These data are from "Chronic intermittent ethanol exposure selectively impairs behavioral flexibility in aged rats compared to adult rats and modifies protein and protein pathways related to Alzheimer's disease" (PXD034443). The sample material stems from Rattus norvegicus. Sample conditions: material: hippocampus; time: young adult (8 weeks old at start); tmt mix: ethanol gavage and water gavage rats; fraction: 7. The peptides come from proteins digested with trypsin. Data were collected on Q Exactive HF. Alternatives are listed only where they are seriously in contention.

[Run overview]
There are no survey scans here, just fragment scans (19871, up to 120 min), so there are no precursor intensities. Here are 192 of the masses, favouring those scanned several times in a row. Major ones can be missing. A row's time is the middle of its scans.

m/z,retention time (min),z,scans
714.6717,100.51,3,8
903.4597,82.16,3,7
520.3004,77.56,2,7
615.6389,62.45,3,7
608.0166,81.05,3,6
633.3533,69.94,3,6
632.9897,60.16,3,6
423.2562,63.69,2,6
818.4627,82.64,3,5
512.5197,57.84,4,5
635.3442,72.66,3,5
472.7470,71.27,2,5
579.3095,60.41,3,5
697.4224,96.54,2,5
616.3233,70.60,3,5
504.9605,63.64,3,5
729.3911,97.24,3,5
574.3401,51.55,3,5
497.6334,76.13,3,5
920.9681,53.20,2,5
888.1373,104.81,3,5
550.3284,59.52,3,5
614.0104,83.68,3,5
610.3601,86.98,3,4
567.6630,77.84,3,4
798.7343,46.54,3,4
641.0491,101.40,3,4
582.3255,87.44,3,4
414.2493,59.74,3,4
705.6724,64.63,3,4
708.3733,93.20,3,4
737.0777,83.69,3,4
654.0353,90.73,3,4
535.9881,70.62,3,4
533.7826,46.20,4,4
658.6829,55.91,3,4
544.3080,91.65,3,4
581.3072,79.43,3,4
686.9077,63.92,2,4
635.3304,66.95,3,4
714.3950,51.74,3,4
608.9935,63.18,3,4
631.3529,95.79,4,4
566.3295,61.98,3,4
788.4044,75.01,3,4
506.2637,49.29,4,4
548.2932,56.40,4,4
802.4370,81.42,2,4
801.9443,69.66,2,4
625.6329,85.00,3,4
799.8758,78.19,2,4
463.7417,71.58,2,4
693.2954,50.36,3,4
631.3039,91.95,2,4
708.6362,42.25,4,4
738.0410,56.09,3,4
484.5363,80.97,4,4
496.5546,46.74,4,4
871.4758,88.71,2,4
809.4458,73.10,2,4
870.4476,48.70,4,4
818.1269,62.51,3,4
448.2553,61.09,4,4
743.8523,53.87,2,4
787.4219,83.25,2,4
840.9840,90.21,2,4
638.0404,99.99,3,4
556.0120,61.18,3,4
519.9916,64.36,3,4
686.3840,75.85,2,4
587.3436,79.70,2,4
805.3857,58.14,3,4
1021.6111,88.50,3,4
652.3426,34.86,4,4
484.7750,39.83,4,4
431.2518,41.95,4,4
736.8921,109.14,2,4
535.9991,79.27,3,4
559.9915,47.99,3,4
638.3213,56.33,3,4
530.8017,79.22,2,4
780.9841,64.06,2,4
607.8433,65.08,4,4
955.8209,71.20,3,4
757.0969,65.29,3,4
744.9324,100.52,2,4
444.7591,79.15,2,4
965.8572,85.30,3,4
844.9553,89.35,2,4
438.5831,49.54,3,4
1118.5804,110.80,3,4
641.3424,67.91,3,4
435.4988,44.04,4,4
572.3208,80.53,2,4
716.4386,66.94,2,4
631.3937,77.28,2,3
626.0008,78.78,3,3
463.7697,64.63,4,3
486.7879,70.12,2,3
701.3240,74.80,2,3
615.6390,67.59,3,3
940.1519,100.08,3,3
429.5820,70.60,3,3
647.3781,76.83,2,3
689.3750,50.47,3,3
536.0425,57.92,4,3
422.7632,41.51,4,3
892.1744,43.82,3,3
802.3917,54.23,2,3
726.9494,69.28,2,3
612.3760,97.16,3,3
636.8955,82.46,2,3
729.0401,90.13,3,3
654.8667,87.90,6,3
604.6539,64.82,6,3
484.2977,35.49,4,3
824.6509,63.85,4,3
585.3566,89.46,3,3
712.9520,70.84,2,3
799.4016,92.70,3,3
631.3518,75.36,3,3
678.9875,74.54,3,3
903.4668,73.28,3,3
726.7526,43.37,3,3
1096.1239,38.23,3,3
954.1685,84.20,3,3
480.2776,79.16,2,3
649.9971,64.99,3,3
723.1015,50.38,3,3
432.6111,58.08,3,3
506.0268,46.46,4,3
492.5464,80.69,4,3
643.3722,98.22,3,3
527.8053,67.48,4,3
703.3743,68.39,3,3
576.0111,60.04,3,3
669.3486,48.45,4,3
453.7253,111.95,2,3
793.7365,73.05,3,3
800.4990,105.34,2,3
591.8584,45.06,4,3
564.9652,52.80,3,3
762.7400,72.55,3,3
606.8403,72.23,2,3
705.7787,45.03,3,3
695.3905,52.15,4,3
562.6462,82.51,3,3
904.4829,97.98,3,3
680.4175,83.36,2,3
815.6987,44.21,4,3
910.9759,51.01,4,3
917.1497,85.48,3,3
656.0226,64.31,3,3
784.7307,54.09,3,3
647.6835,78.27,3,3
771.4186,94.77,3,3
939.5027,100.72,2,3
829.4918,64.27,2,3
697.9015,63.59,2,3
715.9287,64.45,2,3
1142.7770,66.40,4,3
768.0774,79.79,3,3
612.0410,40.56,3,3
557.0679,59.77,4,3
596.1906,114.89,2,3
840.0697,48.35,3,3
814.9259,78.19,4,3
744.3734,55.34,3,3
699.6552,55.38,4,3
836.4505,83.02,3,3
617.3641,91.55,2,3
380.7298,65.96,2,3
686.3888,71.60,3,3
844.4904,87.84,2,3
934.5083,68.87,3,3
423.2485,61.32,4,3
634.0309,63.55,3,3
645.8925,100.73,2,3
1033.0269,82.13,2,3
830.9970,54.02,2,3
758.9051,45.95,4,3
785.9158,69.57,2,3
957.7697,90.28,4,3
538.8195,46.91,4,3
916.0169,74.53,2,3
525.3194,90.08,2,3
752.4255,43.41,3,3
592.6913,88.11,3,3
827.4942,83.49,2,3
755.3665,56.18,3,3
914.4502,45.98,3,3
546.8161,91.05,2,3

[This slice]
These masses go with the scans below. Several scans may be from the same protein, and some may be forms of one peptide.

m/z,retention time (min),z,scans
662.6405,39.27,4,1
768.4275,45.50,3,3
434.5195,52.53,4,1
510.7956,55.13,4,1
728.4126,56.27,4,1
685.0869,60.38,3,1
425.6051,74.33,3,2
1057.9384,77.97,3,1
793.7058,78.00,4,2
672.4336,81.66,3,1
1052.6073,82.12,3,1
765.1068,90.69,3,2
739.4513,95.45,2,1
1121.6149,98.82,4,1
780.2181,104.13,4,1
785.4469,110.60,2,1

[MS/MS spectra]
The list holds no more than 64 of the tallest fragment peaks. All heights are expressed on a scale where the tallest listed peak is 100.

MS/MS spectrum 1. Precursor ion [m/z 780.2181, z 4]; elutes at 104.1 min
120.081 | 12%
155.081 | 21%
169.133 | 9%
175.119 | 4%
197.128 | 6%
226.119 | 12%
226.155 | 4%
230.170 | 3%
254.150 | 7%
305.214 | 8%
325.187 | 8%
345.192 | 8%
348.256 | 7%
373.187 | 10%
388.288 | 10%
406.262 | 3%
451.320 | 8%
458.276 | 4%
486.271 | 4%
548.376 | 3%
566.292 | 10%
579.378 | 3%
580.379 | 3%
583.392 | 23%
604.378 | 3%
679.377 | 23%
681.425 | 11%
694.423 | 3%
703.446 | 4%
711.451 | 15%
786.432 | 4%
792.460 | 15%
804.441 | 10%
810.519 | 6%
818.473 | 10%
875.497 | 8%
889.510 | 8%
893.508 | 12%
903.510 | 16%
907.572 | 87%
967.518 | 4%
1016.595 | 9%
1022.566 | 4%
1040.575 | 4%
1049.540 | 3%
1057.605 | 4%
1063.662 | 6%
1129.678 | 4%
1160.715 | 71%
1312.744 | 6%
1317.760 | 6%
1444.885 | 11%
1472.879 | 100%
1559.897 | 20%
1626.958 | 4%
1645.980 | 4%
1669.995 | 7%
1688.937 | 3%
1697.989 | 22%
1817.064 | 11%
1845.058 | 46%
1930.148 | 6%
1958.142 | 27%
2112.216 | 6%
Labelled peaks: {"y1": 175.119, "y5": 583.392, "y6": 711.451, "y7": 810.519, "y8": 907.572, "y10": 1063.662, "y11": 1160.715, "y16": 1645.980, "b1": 406.262, "b2": 566.292, "b3": 679.377, "b4": 792.460, "b5": 893.508, "b6": 1040.575, "b7": 1472.879, "b9": 1626.958, "b10": 1697.989, "b11": 1845.058, "b12": 1958.142, "b14": 2112.216, "y6-NH3": 694.423, "b5-H2O": 875.497, "b6-H2O": 1022.566, "a7": 1444.885, "a10": 1669.995, "a11": 1817.064, "a12": 1930.148, "internal-PG": 155.081, "internal-VP-CO": 169.133, "internal-VP": 197.128, "internal-QP": 226.119, "internal-PGV": 254.150, "internal-PVQ": 325.187, "internal-PGAF": 373.187, "internal-PGAFI": 486.271, "internal-FK(+304.21)": 580.379, "internal-TFK(+304.21)": 681.425, "F immonium": 120.081, "tag ion": 305.214}
Call: (+304.21)-TC(+57.02)LITFK(+304.21)PGAFIPGVPVQPVVLR
Posterior probability: 0.99
Not ruled out: none in contention
Protein: Lysophosphatidylcholine acyltransferase 1 (Lpcat1, Q1HAQ0)
Probably mixed in: (+304.21)-SDPSIVLLLQC(+57.02)DIQK(+304.21) (3+), giving y1 451.320, y2 579.378, b5 804.441, b6 903.510, y5 967.518, b7 1016.595, b8 1129.678

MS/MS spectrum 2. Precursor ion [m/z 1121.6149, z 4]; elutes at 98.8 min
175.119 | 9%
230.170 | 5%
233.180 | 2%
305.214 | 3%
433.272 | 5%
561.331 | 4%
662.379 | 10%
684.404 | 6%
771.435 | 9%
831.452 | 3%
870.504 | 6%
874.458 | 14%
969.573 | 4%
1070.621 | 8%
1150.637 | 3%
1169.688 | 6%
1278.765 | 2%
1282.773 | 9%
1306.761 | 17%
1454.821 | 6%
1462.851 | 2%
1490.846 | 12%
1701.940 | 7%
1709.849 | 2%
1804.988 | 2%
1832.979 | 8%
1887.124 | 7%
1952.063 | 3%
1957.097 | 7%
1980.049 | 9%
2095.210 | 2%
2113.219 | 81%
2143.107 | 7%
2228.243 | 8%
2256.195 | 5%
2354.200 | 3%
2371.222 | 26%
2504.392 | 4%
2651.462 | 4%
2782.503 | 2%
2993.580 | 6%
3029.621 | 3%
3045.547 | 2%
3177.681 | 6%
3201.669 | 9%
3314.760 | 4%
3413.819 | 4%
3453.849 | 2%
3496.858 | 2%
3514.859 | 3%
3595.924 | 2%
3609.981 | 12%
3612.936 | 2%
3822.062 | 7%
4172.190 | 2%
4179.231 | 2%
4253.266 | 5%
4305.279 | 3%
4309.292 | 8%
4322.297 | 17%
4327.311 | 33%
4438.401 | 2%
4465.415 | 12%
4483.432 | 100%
Labelled peaks: {"y1": 175.119, "y6": 684.404, "y7": 771.435, "y8": 870.504, "y9": 969.573, "y10": 1070.621, "y11": 1169.688, "y12": 1282.773, "y14": 1454.821, "y15": 1887.124, "y17": 2113.219, "y18": 2228.243, "y20": 2504.392, "y21": 2651.462, "y22": 2782.503, "y24": 2993.580, "y26": 3177.681, "y27": 3609.981, "y29": 3822.062, "b1": 433.272, "b2": 561.331, "b3": 662.379, "b5": 874.458, "b6": 1306.761, "b8": 1490.846, "b10": 1701.940, "b11": 1832.979, "b12": 1980.049, "b13": 2143.107, "b14": 2256.195, "b15": 2371.222, "b18": 3029.621, "b20": 3201.669, "b21": 3314.760, "b22": 3413.819, "b23": 3514.859, "b31": 4309.292, "y17-H2O": 2095.210, "b15-NH3": 2354.200, "b23-H2O": 3496.858, "b24-H2O": 3595.924, "a6": 1278.765, "a8": 1462.851, "a11": 1804.988, "a12": 1952.063, "p": 4483.432, "internal-PEK(+304.21)GD": 831.452, "tag ion": 305.214}
Call: (+304.21)-QQTPDK(+304.21)PSPNMFYIDPEK(+304.21)GDIVTVVSPALLDR
Posterior probability: 0.99
Not ruled out: none in contention
Protein: Cadherin-13 (Cdh13, F1M7X3)

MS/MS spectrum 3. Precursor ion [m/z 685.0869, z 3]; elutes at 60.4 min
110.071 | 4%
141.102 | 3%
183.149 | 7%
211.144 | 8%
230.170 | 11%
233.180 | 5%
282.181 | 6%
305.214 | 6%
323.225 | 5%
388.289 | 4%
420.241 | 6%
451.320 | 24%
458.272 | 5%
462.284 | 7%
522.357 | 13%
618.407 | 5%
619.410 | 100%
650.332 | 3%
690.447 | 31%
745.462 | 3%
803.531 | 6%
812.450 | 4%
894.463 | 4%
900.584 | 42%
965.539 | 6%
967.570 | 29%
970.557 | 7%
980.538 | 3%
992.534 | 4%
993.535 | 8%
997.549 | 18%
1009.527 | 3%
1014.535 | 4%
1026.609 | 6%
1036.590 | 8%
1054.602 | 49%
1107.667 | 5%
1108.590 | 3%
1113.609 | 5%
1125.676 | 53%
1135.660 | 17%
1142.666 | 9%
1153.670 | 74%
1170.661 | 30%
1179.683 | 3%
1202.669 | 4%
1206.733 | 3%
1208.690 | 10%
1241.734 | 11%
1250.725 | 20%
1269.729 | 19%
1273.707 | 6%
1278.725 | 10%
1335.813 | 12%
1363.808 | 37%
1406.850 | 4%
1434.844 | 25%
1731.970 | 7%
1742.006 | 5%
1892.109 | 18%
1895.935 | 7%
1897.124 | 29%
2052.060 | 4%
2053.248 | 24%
Labelled peaks: {"y1": 451.320, "y2": 522.357, "y3": 619.410, "y4": 690.447, "y5": 803.531, "y6": 900.584, "b1": 420.241, "b3": 967.570, "b4": 1054.602, "b5": 1153.670, "b6": 1250.725, "b7": 1363.808, "b8": 1434.844, "b4-H2O": 1036.590, "b5-H2O": 1135.660, "a4": 1026.609, "a5": 1125.676, "a7": 1335.813, "a8": 1406.850, "p": 2053.248, "internal-PL-CO": 183.149, "internal-PL": 211.144, "internal-PLA": 282.181, "tag ion": 305.214}
Call: (+304.21)-N(+0.98)K(+304.21)DSVPLAPAK(+304.21)
Posterior probability: 0.99
Not ruled out: none in contention
Protein: Microtubule-associated protein 6 (Map6, Q63560)

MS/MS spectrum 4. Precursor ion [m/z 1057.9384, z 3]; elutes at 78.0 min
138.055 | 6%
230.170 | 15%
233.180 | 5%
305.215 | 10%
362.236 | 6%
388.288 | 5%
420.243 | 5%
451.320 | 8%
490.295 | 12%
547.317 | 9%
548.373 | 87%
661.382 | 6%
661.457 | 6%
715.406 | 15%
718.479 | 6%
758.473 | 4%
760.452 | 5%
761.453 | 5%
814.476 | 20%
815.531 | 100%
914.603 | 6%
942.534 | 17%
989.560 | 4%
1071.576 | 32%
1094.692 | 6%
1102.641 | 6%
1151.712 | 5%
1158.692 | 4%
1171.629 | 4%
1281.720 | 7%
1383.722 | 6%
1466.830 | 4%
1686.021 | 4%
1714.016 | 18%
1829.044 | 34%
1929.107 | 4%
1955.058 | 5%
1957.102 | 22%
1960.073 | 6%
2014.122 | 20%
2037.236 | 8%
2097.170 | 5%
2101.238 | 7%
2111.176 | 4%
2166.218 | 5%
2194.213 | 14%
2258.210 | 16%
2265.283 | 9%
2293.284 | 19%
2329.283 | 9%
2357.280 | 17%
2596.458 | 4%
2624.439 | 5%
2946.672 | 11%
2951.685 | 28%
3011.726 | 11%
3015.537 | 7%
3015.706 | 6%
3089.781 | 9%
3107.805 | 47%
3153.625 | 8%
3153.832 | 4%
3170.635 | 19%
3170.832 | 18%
Labelled peaks: {"y1": 451.320, "y2": 548.373, "y3": 661.457, "y4": 718.479, "y5": 815.531, "y6": 914.603, "y8": 1158.692, "y14": 2101.238, "b1": 362.236, "b2": 490.295, "b3": 547.317, "b5": 715.406, "b6": 814.476, "b7": 942.534, "b8": 1071.576, "b10": 1281.720, "b11": 1714.016, "b12": 1829.044, "b13": 1957.102, "b14": 2014.122, "b15": 2111.176, "b16": 2258.210, "b17": 2357.280, "b20": 2624.439, "y8-CH4SO": 1094.692, "y9-CH4SO": 1151.712, "y14-CH4SO": 2037.236, "b16-CH4SO": 2194.213, "b17-CH4SO": 2293.284, "a11": 1686.021, "a13": 1929.107, "a17": 2329.283, "a20": 2596.458, "internal-PLK(+304.21)D": 758.473, "tag ion": 305.215}
Call: (+304.21)-GQGPAVQEPLK(+304.21)DQGPM(+15.99)VPGLPK(+304.21)
Posterior probability: 0.99
Not ruled out: none in contention
Protein: Microtubule-associated protein 6 (Map6, Q63560)

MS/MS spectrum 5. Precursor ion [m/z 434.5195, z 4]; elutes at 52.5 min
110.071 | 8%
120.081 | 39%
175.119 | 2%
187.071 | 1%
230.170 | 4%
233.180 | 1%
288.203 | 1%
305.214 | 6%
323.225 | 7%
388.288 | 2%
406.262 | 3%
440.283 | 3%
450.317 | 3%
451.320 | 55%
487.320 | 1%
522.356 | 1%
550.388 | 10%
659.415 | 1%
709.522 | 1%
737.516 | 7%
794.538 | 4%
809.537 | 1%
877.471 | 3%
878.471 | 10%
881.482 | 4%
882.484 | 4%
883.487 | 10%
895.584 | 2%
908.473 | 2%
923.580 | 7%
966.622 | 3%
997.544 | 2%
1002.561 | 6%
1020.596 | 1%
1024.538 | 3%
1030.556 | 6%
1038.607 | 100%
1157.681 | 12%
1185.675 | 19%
Labelled peaks: {"y1": 451.320, "y2": 550.388, "b1": 737.516, "b2": 794.538, "b3": 923.580, "b4": 1038.607, "b5": 1185.675, "b4-H2O": 1020.596, "a1": 709.522, "a3": 895.584, "a5": 1157.681, "internal-GE": 187.071, "F immonium": 120.081, "tag ion": 305.214}
Call: (+304.21)-K(+304.21)GEDFVK(+304.21)
Posterior probability: 0.99
Not ruled out: none in contention
Protein: Malate dehydrogenase, mitochondrial (Mdh2, P04636)

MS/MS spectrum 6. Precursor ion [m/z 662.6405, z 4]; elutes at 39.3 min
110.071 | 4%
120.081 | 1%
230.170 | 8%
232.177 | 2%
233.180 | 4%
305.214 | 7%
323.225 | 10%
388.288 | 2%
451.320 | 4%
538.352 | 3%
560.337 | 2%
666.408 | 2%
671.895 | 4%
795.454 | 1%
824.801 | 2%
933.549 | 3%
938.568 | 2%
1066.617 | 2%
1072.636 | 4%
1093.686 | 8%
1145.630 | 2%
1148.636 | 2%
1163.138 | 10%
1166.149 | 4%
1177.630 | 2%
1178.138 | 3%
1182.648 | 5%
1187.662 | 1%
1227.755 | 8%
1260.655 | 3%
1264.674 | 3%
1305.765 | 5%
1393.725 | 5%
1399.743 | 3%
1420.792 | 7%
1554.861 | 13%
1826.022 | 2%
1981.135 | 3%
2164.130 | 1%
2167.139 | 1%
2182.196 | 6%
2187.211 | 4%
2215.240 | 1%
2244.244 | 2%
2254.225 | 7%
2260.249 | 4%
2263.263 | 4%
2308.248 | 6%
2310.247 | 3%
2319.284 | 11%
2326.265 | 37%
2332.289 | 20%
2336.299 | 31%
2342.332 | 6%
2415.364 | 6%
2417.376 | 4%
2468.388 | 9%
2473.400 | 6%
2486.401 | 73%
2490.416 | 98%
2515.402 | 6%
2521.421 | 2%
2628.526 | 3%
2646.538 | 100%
Labelled peaks: {"y1": 451.320, "y2": 538.352, "y3": 666.408, "y4": 795.454, "y5": 1227.755, "y6^2": 671.895, "y8": 1554.861, "b3": 560.337, "b5": 1093.686, "b7": 1305.765, "b8": 1420.792, "tag ion": 305.214}
Call: (+304.21)-PSATK(+304.21)PDDK(+304.21)EQSK(+304.21)
Posterior probability: 0.90
Not ruled out: none in contention
Protein: Microtubule-associated protein 6 (Map6, Q63560)

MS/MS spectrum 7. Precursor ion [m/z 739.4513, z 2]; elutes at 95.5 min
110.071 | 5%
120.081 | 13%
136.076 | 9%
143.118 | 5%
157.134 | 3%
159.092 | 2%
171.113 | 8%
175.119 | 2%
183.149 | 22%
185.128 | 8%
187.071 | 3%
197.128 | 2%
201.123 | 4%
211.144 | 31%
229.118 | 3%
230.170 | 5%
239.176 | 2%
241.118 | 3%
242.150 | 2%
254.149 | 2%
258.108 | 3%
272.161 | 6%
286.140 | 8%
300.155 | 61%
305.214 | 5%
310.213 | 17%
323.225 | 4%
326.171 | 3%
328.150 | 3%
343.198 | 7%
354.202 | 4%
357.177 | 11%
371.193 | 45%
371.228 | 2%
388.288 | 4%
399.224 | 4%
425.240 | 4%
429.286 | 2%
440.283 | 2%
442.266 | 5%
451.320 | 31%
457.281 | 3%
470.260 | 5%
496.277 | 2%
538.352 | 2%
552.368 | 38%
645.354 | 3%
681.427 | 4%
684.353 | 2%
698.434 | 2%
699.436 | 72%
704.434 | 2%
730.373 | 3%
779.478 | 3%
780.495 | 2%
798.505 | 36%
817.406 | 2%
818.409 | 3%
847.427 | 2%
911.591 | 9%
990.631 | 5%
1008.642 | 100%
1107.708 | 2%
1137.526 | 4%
Labelled peaks: {"y1": 451.320, "y2": 552.368, "y3": 699.436, "y4": 798.505, "y5": 911.591, "y6": 1008.642, "y7": 1107.708, "b2": 187.071, "b3": 300.155, "b4": 371.193, "b5": 470.260, "y3-H2O": 681.427, "y4-H2O": 780.495, "y6-H2O": 990.631, "a3": 272.161, "a4": 343.198, "a5": 442.266, "internal-AV-CO": 143.118, "internal-IA-CO": 157.134, "internal-AV": 171.113, "internal-PL-CO": 183.149, "internal-IA": 185.128, "internal-VP": 197.128, "internal-DI-CO": 201.123, "internal-PL": 211.144, "internal-DI": 229.118, "internal-VPL": 310.213, "internal-DIAV": 399.224, "internal-PLVF": 457.281, "F immonium": 120.081, "tag ion": 305.214}
Call: ADIAVPLVFTK(+304.21)
Posterior probability: 0.99
Not ruled out: none in contention
Protein: Microtubule-associated protein 6 (Map6, Q63560)

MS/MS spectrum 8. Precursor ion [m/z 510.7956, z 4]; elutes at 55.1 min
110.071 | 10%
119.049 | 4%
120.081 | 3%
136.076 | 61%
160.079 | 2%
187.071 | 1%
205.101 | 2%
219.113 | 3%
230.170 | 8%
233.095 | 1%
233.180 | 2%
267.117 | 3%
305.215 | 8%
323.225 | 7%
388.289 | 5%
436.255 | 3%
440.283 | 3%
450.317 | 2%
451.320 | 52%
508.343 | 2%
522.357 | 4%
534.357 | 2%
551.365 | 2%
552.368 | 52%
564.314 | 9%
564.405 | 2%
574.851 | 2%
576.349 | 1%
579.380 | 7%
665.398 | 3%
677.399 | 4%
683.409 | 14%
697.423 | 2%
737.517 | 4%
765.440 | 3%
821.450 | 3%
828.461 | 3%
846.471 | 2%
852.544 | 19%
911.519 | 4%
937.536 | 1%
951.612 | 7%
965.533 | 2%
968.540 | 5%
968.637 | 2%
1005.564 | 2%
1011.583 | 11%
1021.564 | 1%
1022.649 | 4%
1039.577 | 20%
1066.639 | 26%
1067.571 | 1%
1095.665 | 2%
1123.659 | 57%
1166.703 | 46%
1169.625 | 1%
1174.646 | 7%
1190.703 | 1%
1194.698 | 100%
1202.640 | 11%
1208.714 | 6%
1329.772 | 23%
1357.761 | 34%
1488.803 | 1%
Labelled peaks: {"y1": 451.320, "y2": 552.368, "y3": 683.409, "y4": 846.471, "b1": 737.517, "b2": 852.544, "b3": 951.612, "b4": 1066.639, "b5": 1123.659, "b6": 1194.698, "b7": 1357.761, "b8": 1488.803, "y2-H2O": 534.357, "y3-H2O": 665.398, "y4-H2O": 828.461, "a5": 1095.665, "a6": 1166.703, "a7": 1329.772, "internal-MT-CO": 205.101, "internal-MT": 233.095, "Y immonium": 136.076, "tag ion": 305.215}
Call: (+304.21)-K(+304.21)DVDGAYMTK(+304.21)
Posterior probability: 0.99
Not ruled out: none in contention
Protein: Keratin, type II cytoskeletal 1 (KRT1, P04264, Homo sapiens) (or a close relative), a common contaminant

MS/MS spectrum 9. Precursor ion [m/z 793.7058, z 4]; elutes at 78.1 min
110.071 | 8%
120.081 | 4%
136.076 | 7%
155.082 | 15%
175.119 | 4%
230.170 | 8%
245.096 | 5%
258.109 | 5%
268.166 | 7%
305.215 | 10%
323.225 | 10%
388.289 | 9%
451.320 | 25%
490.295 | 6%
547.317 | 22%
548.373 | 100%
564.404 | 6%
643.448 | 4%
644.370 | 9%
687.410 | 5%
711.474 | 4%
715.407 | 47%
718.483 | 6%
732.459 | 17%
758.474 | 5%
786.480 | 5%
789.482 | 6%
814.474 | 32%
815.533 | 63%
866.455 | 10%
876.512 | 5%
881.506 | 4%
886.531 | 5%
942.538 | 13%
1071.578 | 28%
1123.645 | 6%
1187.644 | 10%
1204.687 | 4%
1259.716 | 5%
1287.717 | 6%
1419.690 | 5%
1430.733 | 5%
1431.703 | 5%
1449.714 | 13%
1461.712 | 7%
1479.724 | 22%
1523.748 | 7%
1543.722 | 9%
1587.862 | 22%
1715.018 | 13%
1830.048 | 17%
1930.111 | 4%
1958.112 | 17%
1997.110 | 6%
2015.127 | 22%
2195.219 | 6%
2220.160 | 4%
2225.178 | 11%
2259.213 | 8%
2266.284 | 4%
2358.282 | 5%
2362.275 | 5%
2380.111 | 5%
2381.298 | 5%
The same neutral mass as scan 4, at another charge and at about the same time. Shared peaks include scan 4's b5, b6, b7, b8, y1, y2, y4 and y5.
Labelled peaks: {"y1": 451.320, "y2": 548.373, "y4": 718.483, "y5": 815.533, "b2": 490.295, "b3": 547.317, "b4": 644.370, "b5": 715.407, "b6": 814.474, "b7": 942.538, "b8": 1071.578, "y3-H2O": 643.448, "b14-NH3": 1997.110, "a5": 687.410, "a6": 786.480, "internal-GP": 155.082, "internal-PM(+15.99)": 245.096, "internal-QE": 258.109, "internal-PAV": 268.166, "internal-PLK(+304.21)D": 758.474, "internal-LK(+304.21)DQ": 789.482, "internal-PLK(+304.21)DQ": 886.531, "tag ion": 305.215}
Call: (+304.21)-GQGPAVQEPLK(+304.21)DQGPM(+15.99)VPGLPK(+304.21)
Posterior probability: 0.99
Not ruled out: none in contention
Protein: Microtubule-associated protein 6 (Map6, Q63560)

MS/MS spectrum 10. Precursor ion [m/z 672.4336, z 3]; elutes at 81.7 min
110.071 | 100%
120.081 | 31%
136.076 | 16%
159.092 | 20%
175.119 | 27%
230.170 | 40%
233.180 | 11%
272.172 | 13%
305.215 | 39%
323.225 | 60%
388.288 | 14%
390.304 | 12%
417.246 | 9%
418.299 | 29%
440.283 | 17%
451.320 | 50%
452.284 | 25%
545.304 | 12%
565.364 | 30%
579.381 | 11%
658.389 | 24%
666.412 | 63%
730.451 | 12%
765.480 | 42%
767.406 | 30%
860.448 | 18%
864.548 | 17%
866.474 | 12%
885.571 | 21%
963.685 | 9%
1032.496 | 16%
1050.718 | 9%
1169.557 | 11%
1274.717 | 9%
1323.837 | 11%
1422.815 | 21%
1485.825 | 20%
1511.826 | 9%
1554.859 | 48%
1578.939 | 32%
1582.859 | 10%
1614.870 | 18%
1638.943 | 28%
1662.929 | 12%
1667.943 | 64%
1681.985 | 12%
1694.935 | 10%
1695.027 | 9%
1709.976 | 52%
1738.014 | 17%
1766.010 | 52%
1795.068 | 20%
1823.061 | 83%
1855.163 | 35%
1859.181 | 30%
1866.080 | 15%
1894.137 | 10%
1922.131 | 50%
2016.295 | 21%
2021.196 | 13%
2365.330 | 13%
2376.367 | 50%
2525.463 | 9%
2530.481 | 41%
Labelled peaks: {"y1": 451.320, "y2": 579.381, "b3": 963.685, "b4": 1050.718, "b6": 1323.837, "tag ion": 305.215}
Call: (+304.21)-K(+304.21)LLSLC(+57.02)LQK(+304.21)
Posterior probability: 0.80
Not ruled out: other, probability 0.20
Protein: STE20/SPS1-related proline-alanine-rich protein kinase (Stk39, O88506), if the peptide is right

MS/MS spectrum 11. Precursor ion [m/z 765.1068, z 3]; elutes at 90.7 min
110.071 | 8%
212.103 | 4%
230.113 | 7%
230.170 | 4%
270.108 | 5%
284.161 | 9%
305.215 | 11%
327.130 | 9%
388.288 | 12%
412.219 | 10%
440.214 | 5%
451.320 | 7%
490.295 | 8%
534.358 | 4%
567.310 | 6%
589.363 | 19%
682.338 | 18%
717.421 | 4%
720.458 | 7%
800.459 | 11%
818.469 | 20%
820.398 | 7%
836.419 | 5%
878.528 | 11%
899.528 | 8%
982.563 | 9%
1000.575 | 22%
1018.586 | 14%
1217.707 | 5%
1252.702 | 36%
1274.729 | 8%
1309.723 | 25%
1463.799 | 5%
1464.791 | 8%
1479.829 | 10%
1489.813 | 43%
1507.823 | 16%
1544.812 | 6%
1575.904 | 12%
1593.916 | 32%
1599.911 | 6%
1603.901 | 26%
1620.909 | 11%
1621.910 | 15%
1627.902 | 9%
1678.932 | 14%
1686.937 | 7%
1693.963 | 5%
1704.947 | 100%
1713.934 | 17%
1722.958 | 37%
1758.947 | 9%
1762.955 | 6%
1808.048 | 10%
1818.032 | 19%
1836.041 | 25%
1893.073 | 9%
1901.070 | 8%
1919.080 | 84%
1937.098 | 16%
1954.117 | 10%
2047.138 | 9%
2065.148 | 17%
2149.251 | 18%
Labelled peaks: no ion series assigned
Call: unassigned

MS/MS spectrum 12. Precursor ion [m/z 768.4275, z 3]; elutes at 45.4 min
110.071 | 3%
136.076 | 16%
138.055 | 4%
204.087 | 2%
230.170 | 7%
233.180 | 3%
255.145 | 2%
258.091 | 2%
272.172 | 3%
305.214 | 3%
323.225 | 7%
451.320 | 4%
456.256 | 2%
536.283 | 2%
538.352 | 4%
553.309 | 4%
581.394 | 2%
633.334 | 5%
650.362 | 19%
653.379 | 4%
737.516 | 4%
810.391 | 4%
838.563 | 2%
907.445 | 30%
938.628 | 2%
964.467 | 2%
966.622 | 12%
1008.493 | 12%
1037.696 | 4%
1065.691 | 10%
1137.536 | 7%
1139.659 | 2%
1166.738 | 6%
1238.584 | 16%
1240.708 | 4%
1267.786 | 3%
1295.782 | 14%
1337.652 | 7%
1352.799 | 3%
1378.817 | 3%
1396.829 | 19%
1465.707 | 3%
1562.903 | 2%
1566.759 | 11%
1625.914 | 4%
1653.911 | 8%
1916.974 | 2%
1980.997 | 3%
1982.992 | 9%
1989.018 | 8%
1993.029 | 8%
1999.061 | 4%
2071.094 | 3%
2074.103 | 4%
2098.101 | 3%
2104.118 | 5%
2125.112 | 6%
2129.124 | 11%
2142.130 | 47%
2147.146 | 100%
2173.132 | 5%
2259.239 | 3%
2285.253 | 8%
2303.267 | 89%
Labelled peaks: {"y2": 272.172, "y4": 456.256, "y5": 553.309, "y6": 650.362, "y7": 810.391, "y8": 907.445, "y9": 1008.493, "y10": 1137.536, "y11": 1238.584, "y12": 1337.652, "y13": 1465.707, "y14": 1566.759, "b1": 737.516, "b2": 838.563, "b3": 966.622, "b4": 1065.691, "b5": 1166.738, "b6": 1295.782, "b7": 1396.829, "b9": 1653.911, "y2-NH3": 255.145, "y5-NH3": 536.283, "y6-NH3": 633.334, "b7-H2O": 1378.817, "a3": 938.628, "a4": 1037.696, "a6": 1267.786, "a9": 1625.914, "p": 2303.267, "tag ion": 305.214}
Call: (+304.21)-K(+304.21)TQVTETPC(+57.02)PPPSPR
Posterior probability: 0.99
Not ruled out: none in contention
Protein: Kelch domain containing 4 (Klhdc4, D3ZU48)

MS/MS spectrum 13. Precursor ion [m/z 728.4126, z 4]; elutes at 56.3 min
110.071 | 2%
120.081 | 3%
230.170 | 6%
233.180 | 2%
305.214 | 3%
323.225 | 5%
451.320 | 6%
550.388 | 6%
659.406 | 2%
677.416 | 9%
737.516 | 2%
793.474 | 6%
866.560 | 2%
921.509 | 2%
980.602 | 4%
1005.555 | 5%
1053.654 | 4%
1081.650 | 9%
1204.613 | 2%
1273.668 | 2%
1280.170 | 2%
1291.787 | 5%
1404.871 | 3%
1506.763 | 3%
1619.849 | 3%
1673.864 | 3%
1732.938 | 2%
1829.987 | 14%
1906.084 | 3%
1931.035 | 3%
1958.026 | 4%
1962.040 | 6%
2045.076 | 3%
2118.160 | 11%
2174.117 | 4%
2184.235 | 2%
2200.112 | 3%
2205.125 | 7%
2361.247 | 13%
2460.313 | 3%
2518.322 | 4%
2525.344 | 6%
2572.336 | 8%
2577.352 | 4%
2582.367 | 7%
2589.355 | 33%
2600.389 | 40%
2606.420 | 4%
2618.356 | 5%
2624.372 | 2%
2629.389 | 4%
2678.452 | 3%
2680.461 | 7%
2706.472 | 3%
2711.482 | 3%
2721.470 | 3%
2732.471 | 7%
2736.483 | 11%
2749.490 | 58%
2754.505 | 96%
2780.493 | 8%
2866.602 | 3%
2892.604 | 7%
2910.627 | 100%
Labelled peaks: {"y1": 451.320, "y2": 550.388, "y4": 793.474, "y6": 1005.555, "y10": 1506.763, "y11": 1619.849, "y12": 1732.938, "y13": 1829.987, "y14": 1931.035, "y15": 2045.076, "y16": 2174.117, "b1": 737.516, "b2": 866.560, "b3": 980.602, "b4": 1081.650, "b6": 1291.787, "b7": 1404.871, "b11": 1906.084, "b13": 2118.160, "b15": 2361.247, "b16": 2460.313, "a4": 1053.654, "p": 2910.627, "tag ion": 305.214}
Call: (+304.21)-K(+304.21)ENTPLLNC(+57.02)ARPDQDVK(+304.21)
Posterior probability: 0.99
Not ruled out: none in contention
Protein: Ephrin-B2 (Efnb2, A6IWT6)

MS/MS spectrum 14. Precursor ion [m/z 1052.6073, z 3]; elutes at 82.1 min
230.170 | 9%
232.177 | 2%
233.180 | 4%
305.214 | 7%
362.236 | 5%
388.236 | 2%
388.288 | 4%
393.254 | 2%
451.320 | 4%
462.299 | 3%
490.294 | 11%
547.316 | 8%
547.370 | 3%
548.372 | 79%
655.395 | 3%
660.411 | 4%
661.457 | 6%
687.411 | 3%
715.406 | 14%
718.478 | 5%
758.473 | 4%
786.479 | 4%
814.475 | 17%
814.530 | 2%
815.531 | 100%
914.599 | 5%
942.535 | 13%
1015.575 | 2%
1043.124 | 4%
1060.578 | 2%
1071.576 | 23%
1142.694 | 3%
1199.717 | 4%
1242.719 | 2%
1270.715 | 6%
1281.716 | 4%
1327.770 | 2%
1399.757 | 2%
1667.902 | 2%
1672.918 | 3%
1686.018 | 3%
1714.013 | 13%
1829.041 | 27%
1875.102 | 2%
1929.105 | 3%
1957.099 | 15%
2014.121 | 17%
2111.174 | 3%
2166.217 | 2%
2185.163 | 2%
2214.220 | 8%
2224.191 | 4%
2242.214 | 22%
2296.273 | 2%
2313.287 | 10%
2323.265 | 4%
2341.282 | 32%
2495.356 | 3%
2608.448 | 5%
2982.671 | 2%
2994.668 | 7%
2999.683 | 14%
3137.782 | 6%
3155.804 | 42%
Relative to scan 4, this peptide measures about 15.99 Da lighter. Recurring here: that scan's b14, b15, y1, y2, y3, y4, y5 and y6. Moved by the same mass: scan 4's b16 to 2242.214, b17 to 2341.282, b20 to 2608.448, y8 to 1142.694.
Labelled peaks: {"y1": 451.320, "y2": 548.372, "y3": 661.457, "y4": 718.478, "y5": 815.531, "y6": 914.599, "y8": 1142.694, "y9": 1199.717, "y10": 1327.770, "y12": 1875.102, "y14^2": 1043.124, "b1": 362.236, "b2": 490.294, "b3": 547.316, "b5": 715.406, "b6": 814.475, "b7": 942.535, "b8": 1071.576, "b10": 1281.716, "b11": 1714.013, "b12": 1829.041, "b13": 1957.099, "b14": 2014.121, "b15": 2111.174, "b16": 2242.214, "b17": 2341.282, "b19": 2495.356, "b20": 2608.448, "b16-H2O": 2224.191, "b17-H2O": 2323.265, "a2": 462.299, "a5": 687.411, "a6": 786.479, "a11": 1686.018, "a13": 1929.105, "a16": 2214.220, "a17": 2313.287, "p": 3155.804, "internal-PLK(+304.21)D": 758.473, "tag ion": 305.214}
Call: (+304.21)-GQGPAVQEPLK(+304.21)DQGPMVPGLPK(+304.21)
Posterior probability: 0.99
Not ruled out: none in contention
Protein: Microtubule-associated protein 6 (Map6, Q63560)

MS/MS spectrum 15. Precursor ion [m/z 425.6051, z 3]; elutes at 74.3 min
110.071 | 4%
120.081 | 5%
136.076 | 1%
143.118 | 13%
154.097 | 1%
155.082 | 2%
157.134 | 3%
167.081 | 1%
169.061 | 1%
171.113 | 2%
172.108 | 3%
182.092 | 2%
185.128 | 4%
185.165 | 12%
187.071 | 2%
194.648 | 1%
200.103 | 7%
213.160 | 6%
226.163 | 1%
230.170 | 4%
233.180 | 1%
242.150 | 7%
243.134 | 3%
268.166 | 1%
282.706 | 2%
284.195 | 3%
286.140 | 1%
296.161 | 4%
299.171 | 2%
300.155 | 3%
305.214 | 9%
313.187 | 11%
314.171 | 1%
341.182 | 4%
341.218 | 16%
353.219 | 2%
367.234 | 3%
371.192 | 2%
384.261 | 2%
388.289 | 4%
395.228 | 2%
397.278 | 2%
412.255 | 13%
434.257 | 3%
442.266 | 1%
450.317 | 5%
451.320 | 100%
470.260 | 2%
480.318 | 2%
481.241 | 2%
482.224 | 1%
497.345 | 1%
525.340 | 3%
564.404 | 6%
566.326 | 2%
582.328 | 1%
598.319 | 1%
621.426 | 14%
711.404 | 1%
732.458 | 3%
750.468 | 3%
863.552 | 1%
Labelled peaks: {"y1": 451.320, "y1^2": 226.163, "y2": 564.404, "y2^2": 282.706, "y3": 621.426, "y4": 750.468, "y5": 863.552, "b2": 213.160, "b3": 341.218, "b4": 412.255, "b5": 525.340, "b7": 711.404, "y4-H2O": 732.458, "b4-NH3": 395.228, "a2": 185.165, "a4": 384.261, "a5": 497.345, "internal-GL-CO": 143.118, "internal-AL-CO": 157.134, "internal-EG-H2O": 169.061, "internal-GL": 171.113, "internal-QA-CO": 172.108, "internal-AL": 185.128, "internal-EG": 187.071, "internal-QA": 200.103, "internal-LQ": 242.150, "internal-LE": 243.134, "internal-ALE-H2O": 296.161, "internal-LEG": 300.155, "internal-LQA": 313.187, "internal-ALE": 314.171, "internal-ALEG": 371.192, "tag ion": 305.214}
Call: VLQALEGLK(+304.21)
Posterior probability: 0.99
Not ruled out: none in contention
Protein: Small ribosomal subunit protein eS19 (Rps19, P17074)

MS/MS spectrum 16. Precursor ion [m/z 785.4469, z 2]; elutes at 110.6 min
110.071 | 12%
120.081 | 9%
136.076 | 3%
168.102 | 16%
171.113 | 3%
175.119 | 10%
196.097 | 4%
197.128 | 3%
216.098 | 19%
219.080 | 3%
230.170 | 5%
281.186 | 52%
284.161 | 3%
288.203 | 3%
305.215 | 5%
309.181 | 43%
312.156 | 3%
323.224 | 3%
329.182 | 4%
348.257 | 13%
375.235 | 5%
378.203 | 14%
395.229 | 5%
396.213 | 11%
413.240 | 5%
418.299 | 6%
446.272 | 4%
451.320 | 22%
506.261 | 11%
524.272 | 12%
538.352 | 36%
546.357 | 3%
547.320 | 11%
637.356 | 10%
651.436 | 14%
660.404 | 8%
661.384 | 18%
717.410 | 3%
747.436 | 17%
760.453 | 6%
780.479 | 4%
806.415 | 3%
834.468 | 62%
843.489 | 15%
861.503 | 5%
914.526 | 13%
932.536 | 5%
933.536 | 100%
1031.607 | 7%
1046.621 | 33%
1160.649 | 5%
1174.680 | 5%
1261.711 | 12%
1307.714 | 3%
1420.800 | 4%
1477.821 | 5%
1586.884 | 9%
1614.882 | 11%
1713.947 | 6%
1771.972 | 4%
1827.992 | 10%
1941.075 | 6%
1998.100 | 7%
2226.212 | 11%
Labelled peaks: no ion series assigned
Call: unidentified

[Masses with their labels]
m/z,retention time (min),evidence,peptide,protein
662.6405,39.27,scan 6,(+304.21)-PSATK(+304.21)PDDK(+304.21)EQSK(+304.21),Map6
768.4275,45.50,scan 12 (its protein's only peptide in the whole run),(+304.21)-K(+304.21)TQVTETPC(+57.02)PPPSPR,Klhdc4 (rests on one peptide)
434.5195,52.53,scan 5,(+304.21)-K(+304.21)GEDFVK(+304.21),Mdh2
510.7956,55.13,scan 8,(+304.21)-K(+304.21)DVDGAYMTK(+304.21),"KRT1 of Homo sapiens (or a close relative), a contaminant"
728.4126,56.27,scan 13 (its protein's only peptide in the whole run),(+304.21)-K(+304.21)ENTPLLNC(+57.02)ARPDQDVK(+304.21),Efnb2 (rests on one peptide)
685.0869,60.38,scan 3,(+304.21)-N(+0.98)K(+304.21)DSVPLAPAK(+304.21),Map6
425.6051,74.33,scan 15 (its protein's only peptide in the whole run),VLQALEGLK(+304.21),Rps19 (rests on one peptide)
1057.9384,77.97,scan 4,(+304.21)-GQGPAVQEPLK(+304.21)DQGPM(+15.99)VPGLPK(+304.21),Map6
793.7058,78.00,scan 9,(+304.21)-GQGPAVQEPLK(+304.21)DQGPM(+15.99)VPGLPK(+304.21),Map6
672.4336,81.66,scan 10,(+304.21)-K(+304.21)LLSLC(+57.02)LQK(+304.21) (uncertain),"Stk39, if the peptide is right"
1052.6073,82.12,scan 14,(+304.21)-GQGPAVQEPLK(+304.21)DQGPMVPGLPK(+304.21),Map6
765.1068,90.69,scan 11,unassigned,-
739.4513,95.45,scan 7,ADIAVPLVFTK(+304.21),Map6
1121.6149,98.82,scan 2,(+304.21)-QQTPDK(+304.21)PSPNMFYIDPEK(+304.21)GDIVTVVSPALLDR,Cdh13
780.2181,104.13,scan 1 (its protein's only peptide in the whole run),(+304.21)-TC(+57.02)LITFK(+304.21)PGAFIPGVPVQPVVLR,Lpcat1 (rests on one peptide)
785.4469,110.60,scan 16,unassigned,-

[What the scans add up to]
- Scans 3, 4, 6, 7, 9 and 14: 4 peptides of Microtubule-associated protein 6 (Map6, Q63560). These scans cover residues 22-32, 591-603, 646-667 and 723-733 of its 952 residues.